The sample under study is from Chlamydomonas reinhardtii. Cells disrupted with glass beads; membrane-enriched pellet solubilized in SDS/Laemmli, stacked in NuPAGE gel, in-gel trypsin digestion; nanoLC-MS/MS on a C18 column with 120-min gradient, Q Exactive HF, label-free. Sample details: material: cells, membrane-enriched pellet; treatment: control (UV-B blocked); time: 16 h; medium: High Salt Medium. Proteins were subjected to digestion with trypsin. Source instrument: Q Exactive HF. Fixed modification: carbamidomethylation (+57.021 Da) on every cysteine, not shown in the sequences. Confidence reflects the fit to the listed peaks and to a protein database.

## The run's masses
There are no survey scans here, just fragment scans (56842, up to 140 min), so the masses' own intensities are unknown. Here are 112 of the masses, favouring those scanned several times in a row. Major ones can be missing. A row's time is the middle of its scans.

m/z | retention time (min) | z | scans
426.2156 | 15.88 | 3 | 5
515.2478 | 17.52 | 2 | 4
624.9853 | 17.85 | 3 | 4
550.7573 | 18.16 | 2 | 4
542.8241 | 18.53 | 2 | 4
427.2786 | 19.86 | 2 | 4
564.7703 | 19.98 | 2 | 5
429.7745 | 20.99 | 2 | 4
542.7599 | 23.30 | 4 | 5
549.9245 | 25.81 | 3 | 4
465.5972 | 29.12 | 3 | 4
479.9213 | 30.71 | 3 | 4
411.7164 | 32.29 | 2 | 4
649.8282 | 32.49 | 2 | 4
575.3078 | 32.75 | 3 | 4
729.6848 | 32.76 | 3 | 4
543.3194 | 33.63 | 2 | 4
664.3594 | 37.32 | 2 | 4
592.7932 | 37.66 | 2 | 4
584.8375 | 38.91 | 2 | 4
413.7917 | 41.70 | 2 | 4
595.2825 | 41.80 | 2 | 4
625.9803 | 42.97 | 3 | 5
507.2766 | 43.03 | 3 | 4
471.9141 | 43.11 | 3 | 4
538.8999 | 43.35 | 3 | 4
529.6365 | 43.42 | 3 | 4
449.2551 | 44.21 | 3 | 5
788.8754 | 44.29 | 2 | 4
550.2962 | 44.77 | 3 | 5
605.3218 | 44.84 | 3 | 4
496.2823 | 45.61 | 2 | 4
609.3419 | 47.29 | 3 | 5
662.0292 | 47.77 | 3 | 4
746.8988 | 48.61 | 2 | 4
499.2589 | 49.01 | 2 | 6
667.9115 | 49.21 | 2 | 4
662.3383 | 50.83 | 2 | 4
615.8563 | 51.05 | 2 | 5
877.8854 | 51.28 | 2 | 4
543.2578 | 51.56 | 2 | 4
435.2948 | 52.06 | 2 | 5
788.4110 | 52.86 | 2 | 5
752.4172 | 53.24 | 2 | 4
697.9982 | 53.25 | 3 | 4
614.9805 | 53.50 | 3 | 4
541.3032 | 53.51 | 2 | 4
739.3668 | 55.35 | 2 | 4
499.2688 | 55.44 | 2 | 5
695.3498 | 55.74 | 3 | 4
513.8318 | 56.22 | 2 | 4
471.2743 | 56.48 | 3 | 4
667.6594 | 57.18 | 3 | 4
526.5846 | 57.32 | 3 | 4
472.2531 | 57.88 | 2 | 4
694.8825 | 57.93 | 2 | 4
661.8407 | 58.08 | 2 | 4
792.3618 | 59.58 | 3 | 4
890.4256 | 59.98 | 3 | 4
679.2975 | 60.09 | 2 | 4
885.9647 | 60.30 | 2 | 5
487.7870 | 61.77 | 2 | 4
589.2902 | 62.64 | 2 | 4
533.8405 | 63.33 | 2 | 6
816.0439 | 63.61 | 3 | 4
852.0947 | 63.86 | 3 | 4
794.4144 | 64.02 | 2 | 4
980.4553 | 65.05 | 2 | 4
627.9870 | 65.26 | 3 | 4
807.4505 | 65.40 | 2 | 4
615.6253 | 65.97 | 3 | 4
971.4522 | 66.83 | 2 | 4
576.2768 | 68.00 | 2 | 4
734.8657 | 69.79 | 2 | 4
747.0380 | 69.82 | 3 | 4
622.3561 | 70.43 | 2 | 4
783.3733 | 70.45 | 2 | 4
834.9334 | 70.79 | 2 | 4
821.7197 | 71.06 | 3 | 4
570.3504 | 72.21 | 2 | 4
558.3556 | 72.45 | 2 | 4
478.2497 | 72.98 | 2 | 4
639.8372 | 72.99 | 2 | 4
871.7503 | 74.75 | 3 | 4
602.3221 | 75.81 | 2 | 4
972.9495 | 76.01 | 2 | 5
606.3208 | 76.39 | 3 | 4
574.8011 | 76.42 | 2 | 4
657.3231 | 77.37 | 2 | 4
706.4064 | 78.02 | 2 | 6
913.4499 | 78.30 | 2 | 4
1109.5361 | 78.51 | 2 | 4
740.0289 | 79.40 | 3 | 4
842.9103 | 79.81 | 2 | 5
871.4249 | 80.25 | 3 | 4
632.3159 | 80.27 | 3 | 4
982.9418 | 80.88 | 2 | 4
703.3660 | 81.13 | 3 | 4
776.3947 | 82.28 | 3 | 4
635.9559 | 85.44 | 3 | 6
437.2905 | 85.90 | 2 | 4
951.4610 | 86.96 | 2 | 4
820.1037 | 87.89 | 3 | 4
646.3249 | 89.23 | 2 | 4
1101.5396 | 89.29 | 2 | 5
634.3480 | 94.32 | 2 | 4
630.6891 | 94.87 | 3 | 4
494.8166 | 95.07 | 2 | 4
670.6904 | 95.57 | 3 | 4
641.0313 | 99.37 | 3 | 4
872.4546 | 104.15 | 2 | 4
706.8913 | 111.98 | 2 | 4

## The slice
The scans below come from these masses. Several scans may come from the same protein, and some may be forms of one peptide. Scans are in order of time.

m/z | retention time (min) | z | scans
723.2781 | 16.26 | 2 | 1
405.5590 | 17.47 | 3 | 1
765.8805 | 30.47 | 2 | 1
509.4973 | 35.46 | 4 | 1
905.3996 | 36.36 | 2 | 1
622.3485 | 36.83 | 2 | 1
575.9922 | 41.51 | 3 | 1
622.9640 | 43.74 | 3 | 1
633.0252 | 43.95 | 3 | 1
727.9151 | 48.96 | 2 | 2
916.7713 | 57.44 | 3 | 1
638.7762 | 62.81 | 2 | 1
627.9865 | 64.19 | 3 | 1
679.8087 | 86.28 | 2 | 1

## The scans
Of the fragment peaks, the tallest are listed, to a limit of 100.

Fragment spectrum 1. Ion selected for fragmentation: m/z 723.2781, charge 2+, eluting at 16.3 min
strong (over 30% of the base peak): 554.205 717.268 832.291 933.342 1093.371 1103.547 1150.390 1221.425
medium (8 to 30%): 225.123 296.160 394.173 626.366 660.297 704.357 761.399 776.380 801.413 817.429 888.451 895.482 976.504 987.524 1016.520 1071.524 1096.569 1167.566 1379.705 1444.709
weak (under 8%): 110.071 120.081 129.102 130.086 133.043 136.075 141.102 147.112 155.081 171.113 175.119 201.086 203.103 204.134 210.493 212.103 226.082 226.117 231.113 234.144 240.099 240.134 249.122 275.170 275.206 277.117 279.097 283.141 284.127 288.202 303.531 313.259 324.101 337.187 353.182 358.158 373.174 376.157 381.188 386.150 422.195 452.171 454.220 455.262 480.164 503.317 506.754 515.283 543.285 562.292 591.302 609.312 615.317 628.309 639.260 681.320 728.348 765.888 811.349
Sequence: (+27.99)-VPAGCTDYCCSK, probable
From: Pherophorin-C2 protein (Q3HTK5)
Ions assigned:
  147.11 y1
  234.14 y2
  394.17 y3
  554.21 y4
  717.27 y5
  832.29 y6
  933.34 y7
  1093.37 y8
  1150.39 y9
  1221.43 y10
  225.12 b2
  296.16 b3
  353.18 b4
  129.10 y1-H2O
  130.09 y1-NH3
  226.12 internal PAG
  279.10 internal DY
  324.10 internal YC
  386.15 internal PAGC
  133.04 immonium C(cam)
  136.08 immonium Y

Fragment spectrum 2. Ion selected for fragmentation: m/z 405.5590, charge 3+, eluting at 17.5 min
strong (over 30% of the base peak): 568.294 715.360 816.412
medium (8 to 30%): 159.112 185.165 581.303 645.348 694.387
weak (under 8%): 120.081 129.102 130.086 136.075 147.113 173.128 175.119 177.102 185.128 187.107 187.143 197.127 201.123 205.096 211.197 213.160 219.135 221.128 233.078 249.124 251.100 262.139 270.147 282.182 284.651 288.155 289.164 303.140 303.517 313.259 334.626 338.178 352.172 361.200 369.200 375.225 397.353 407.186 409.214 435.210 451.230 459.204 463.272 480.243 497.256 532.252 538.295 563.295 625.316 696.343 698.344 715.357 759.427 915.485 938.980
Sequence: VISVTFAQHGR, secure
From: RRM domain-containing protein (CHLRE_01g038650v5, A0A2K3E780)
Ions assigned:
  175.12 y1
  369.20 y3
  497.26 y4
  568.29 y5
  284.65 y5^2
  715.36 y6
  816.41 y7
  915.49 y8
  213.16 b2
  352.17 y3-NH3
  698.34 y6-NH3
  282.18 b3-H2O
  185.17 a2
  159.11 internal SV-CO
  173.13 internal IS-CO
  187.11 internal SV
  201.12 internal IS
  221.13 internal TF-CO
  249.12 internal TF
  270.15 internal SVT-H2O
  288.16 internal SVT
  120.08 immonium F

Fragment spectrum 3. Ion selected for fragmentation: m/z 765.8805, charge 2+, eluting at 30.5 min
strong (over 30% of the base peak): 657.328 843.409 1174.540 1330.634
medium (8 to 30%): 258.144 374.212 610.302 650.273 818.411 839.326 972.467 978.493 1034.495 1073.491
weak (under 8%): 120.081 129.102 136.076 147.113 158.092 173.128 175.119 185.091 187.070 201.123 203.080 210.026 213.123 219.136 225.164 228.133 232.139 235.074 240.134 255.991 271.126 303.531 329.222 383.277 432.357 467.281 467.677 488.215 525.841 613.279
Sequence: TVGVTTEWPADAAGR, secure
From: PBP domain-containing protein (CHLRE_15g635067v5, A0A2K3CWD5)
Ions assigned:
  175.12 y1
  232.14 y2
  374.21 y4
  657.33 y7
  843.41 y8
  972.47 y9
  1073.49 y10
  1174.54 y11
  1330.63 y13
  201.12 b2
  258.14 b3
  158.09 y1-NH3
  240.13 b3-H2O
  173.13 a2
  187.07 internal AD

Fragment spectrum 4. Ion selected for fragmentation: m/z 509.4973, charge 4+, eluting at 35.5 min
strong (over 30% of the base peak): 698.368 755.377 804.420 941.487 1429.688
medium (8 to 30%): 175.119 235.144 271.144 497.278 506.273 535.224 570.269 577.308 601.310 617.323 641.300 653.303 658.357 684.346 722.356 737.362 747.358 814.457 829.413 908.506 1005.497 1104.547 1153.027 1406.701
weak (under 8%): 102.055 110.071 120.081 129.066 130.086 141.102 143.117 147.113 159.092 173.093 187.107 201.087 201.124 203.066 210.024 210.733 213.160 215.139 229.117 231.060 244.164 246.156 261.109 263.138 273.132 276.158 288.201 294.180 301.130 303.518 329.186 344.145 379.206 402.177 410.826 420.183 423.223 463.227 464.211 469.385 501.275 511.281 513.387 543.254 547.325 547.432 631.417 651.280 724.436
Sequence: VLDDVSTHYHNLATM(+15.99)FR, probable
From: Uncharacterized protein (CHLRE_06g293850v5, A8JFK6)
Ions assigned:
  175.12 y1
  570.27 y4
  641.30 y5
  1005.50 y8
  653.30 y10^2
  747.36 y12^2
  213.16 b2
  506.27 y4-CH4SO
  577.31 y5-CH4SO
  737.36 y6-NH3
  110.07 immonium H
  120.08 immonium F

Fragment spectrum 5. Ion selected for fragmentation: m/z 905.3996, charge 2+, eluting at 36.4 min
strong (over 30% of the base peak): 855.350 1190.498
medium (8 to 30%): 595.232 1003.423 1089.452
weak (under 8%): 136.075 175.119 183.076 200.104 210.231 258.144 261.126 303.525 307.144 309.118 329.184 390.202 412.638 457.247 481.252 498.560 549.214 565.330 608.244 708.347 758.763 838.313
Sequence: AQSGLYTSFPYCQCK, secure
From: Pherophorin-C2 protein (Q3HTK5)
Ions assigned:
  307.14 y2
  595.23 y4
  855.35 y6
  1089.45 y8
  1190.50 y9
  200.10 b2
  183.08 b2-NH3
  258.14 internal SGL
  261.13 internal PY
  549.21 internal PYCQ
  136.08 immonium Y

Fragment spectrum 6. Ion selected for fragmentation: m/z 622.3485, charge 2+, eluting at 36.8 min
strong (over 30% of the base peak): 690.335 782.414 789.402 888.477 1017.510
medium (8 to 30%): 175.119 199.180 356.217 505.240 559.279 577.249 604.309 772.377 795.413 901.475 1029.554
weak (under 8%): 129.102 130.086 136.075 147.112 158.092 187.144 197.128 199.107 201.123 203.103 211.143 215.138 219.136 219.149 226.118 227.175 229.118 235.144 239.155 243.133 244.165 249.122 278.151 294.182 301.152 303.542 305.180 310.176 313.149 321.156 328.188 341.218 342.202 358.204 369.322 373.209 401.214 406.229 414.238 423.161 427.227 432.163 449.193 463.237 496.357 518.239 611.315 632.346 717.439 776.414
Sequence: LLEVVLQNCR, probable
From: Importin N-terminal domain-containing protein (CHLRE_13g562450v5, A0A2K3CZ13)
Ions assigned:
  175.12 y1
  449.19 y3
  577.25 y4
  690.34 y5
  789.40 y6
  888.48 y7
  1017.51 y8
  227.18 b2
  356.22 b3
  158.09 y1-NH3
  432.16 y3-NH3
  772.38 y6-NH3
  199.18 a2
  201.12 internal EV-CO
  215.14 internal LE-CO
  229.12 internal EV
  243.13 internal LE
  310.18 internal EVV-H2O
  328.19 internal EVV
  341.22 internal VLQ
  342.20 internal LEV

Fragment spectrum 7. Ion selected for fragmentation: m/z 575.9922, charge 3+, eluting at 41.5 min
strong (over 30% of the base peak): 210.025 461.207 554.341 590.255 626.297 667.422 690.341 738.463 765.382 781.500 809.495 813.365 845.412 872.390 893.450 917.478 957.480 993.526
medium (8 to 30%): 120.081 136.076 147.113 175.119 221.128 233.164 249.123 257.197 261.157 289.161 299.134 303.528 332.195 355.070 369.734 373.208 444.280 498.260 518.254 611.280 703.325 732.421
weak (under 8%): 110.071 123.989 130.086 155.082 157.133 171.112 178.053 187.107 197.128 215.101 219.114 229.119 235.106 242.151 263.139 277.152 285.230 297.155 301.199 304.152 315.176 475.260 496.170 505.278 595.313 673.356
Sequence: RLAAAALAAVQTAAADGGK, probable
From: PBP domain-containing protein (CHLRE_15g635067v5, A0A2K3CWD5)
Ions assigned:
  147.11 y1
  261.16 y3
  518.25 y6
  690.34 y8
  917.48 y10
  554.34 b6
  667.42 b7
  738.46 b8
  369.73 b8^2
  809.50 b9
  130.09 y1-NH3
  187.11 y2-NH3
  781.50 a9
  242.15 internal AAV

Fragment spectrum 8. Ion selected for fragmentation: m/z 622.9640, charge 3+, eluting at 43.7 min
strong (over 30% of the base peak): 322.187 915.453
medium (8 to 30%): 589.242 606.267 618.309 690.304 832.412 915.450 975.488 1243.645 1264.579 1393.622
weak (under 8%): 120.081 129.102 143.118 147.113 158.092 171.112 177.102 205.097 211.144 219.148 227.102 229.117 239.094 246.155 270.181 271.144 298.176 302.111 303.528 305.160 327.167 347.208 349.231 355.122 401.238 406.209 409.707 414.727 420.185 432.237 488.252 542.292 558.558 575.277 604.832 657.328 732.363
Sequence: GLGFVEFSDPKDAEEAR, probable
From: RRM domain-containing protein (CHLRE_01g038650v5, A0A2K3E780)
Ions assigned:
  246.16 y2
  575.28 y5
  690.30 y6
  409.71 y7^2
  915.45 y8
  1264.58 y11
  1393.62 y12
  171.11 b2
  158.09 y1-NH3
  143.12 a2
  120.08 immonium F

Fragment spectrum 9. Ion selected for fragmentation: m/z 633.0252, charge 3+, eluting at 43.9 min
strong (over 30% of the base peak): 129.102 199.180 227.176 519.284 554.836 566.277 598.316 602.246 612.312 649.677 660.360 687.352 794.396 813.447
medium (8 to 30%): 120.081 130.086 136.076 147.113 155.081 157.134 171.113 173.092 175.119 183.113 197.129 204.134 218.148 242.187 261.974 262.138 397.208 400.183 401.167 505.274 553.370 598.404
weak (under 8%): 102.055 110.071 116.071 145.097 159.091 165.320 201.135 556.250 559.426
Sequence: LLIALKEQQAEAEELAK, probable
From: Importin N-terminal domain-containing protein (CHLRE_13g562450v5, A0A2K3CZ13)
Ions assigned:
  147.11 y1
  218.15 y2
  660.36 y6
  687.35 y12^2
  227.18 b2
  554.84 b10^2
  129.10 y1-H2O
  130.09 y1-NH3
  199.18 a2
  400.18 internal QAEA
  401.17 internal AEAE
  102.06 immonium E

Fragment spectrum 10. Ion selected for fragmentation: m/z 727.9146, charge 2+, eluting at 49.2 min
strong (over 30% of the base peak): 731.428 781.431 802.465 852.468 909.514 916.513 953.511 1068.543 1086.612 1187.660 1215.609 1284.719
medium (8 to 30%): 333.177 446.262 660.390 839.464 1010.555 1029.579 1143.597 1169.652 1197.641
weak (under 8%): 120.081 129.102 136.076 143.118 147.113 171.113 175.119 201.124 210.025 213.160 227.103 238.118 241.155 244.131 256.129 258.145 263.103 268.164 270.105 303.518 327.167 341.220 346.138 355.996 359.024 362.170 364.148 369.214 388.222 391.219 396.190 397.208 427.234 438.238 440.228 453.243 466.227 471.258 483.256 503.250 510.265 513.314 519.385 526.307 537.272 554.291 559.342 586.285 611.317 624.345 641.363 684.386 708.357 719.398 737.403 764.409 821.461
Sequence: AVPTGLNAATLIGEK, secure
From: Uncharacterized protein (CHLRE_06g293850v5, A8JFK6)
Ions assigned:
  147.11 y1
  333.18 y3
  446.26 y4
  559.34 y5
  660.39 y6
  731.43 y7
  802.47 y8
  916.51 y9
  1029.58 y10
  1086.61 y11
  1187.66 y12
  1284.72 y13
  171.11 b2
  268.16 b3
  369.21 b4
  129.10 y1-H2O
  258.15 y2-H2O
  1169.65 y12-H2O
  143.12 a2
  341.22 a4
  719.40 precursor-NH3^2
  238.12 internal PTG-H2O
  244.13 internal AAT
  256.13 internal PTG
  483.26 internal PTGLN
  554.29 internal PTGLNA

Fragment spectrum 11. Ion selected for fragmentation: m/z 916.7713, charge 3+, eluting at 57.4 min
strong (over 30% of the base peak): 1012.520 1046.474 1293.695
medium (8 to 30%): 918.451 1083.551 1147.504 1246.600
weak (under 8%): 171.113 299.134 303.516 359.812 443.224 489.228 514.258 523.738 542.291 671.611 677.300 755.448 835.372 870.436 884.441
Sequence: TKDTTAYCFSITLVTPNSATSPCGR, probable
From: Pherophorin-C2 protein (Q3HTK5)
Ions assigned:
  489.23 y4
  677.30 y6
  835.37 y8
  1046.47 y10
  523.74 y10^2
  1147.50 y11
  1246.60 y12
  299.13 internal PNS

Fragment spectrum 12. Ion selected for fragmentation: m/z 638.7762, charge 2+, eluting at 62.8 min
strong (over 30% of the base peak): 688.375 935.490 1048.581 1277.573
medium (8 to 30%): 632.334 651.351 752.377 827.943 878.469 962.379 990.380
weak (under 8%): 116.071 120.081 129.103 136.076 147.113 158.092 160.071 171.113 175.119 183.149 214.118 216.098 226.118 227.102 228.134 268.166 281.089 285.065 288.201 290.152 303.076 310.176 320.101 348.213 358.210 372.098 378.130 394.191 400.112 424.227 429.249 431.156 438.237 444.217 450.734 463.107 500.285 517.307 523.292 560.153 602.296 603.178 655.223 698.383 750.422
Sequence: (+27.99)-NCCPLFAAAQP, uncertain
From: Pherophorin-C2 protein (Q3HTK5), if the peptide is right
Ions assigned:
  116.07 y1
  303.08 b2
  463.11 b3
  560.15 b4
  962.38 b8
  226.12 y2-H2O
  227.10 y2-NH3
  285.07 b2-H2O
  120.08 immonium F

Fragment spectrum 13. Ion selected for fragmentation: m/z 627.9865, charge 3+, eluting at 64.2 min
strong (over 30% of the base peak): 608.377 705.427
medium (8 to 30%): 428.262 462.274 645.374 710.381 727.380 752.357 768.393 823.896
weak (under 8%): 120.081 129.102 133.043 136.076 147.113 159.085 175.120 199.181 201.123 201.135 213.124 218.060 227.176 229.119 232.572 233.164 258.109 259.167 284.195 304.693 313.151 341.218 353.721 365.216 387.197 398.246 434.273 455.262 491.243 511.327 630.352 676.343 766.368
Sequence: GCTTLEELCIPPPGLPK, probable
From: Pherophorin-C2 protein (Q3HTK5)
Ions assigned:
  147.11 y1
  511.33 y5
  608.38 y6
  304.69 y6^2
  705.43 y7
  218.06 b2
  129.10 y1-H2O
  365.22 internal PPGL
  462.27 internal PPPGL
  133.04 immonium C(cam)

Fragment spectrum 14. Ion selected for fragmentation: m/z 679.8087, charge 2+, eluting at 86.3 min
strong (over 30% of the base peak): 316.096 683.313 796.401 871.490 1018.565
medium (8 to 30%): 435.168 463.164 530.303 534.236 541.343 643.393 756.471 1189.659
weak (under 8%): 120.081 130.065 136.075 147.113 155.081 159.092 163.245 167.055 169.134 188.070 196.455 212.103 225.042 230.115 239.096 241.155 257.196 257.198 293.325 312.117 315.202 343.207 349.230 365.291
Sequence: unidentified

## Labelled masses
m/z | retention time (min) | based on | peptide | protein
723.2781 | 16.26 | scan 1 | (+27.99)-VPAGCTDYCCSK | Pherophorin-C2 protein (Q3HTK5)
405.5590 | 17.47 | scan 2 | VISVTFAQHGR | RRM domain-containing protein (A0A2K3E780)
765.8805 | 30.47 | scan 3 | TVGVTTEWPADAAGR | PBP domain-containing protein (A0A2K3CWD5)
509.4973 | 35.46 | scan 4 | VLDDVSTHYHNLATM(+15.99)FR | Uncharacterized protein (A8JFK6)
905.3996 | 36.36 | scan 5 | AQSGLYTSFPYCQCK | Pherophorin-C2 protein (Q3HTK5)
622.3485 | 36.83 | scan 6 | LLEVVLQNCR | Importin N-terminal domain-containing protein (A0A2K3CZ13)
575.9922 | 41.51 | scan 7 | RLAAAALAAVQTAAADGGK | PBP domain-containing protein (A0A2K3CWD5)
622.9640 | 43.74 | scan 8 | GLGFVEFSDPKDAEEAR | RRM domain-containing protein (A0A2K3E780)
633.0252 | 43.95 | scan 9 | LLIALKEQQAEAEELAK | Importin N-terminal domain-containing protein (A0A2K3CZ13)
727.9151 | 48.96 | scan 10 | AVPTGLNAATLIGEK | Uncharacterized protein (A8JFK6)
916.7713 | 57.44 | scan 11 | TKDTTAYCFSITLVTPNSATSPCGR | Pherophorin-C2 protein (Q3HTK5)
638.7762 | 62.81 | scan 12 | (+27.99)-NCCPLFAAAQP (only a guess) | Pherophorin-C2 protein (Q3HTK5), if the peptide is right
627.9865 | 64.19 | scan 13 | GCTTLEELCIPPPGLPK | Pherophorin-C2 protein (Q3HTK5)
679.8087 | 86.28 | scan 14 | unknown | -

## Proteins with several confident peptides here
- Scans 1, 5, 11 and 13: 4 peptides of Pherophorin-C2 protein (Q3HTK5). These scans cover residues 21-35, 63-74, 151-167 and 724-748 of its 853 residues. Scan 12 may belong here too.
- Scans 2 and 8: 2 peptides of RRM domain-containing protein (CHLRE_01g038650v5, A0A2K3E780). These scans cover residues 72-88 and 100-110 of its 271 residues.
- Scans 3 and 7: 2 peptides of PBP domain-containing protein (CHLRE_15g635067v5, A0A2K3CWD5). These scans cover residues 215-229 and 680-698 of its 857 residues.
- Scans 4 and 10: 2 peptides of Uncharacterized protein (CHLRE_06g293850v5, A8JFK6). These scans cover residues 122-136 and 211-227 of its 279 residues.
- Scans 6 and 9: 2 peptides of Importin N-terminal domain-containing protein (CHLRE_13g562450v5, A0A2K3CZ13). These scans cover residues 772-781 and 901-917 of its 1042 residues.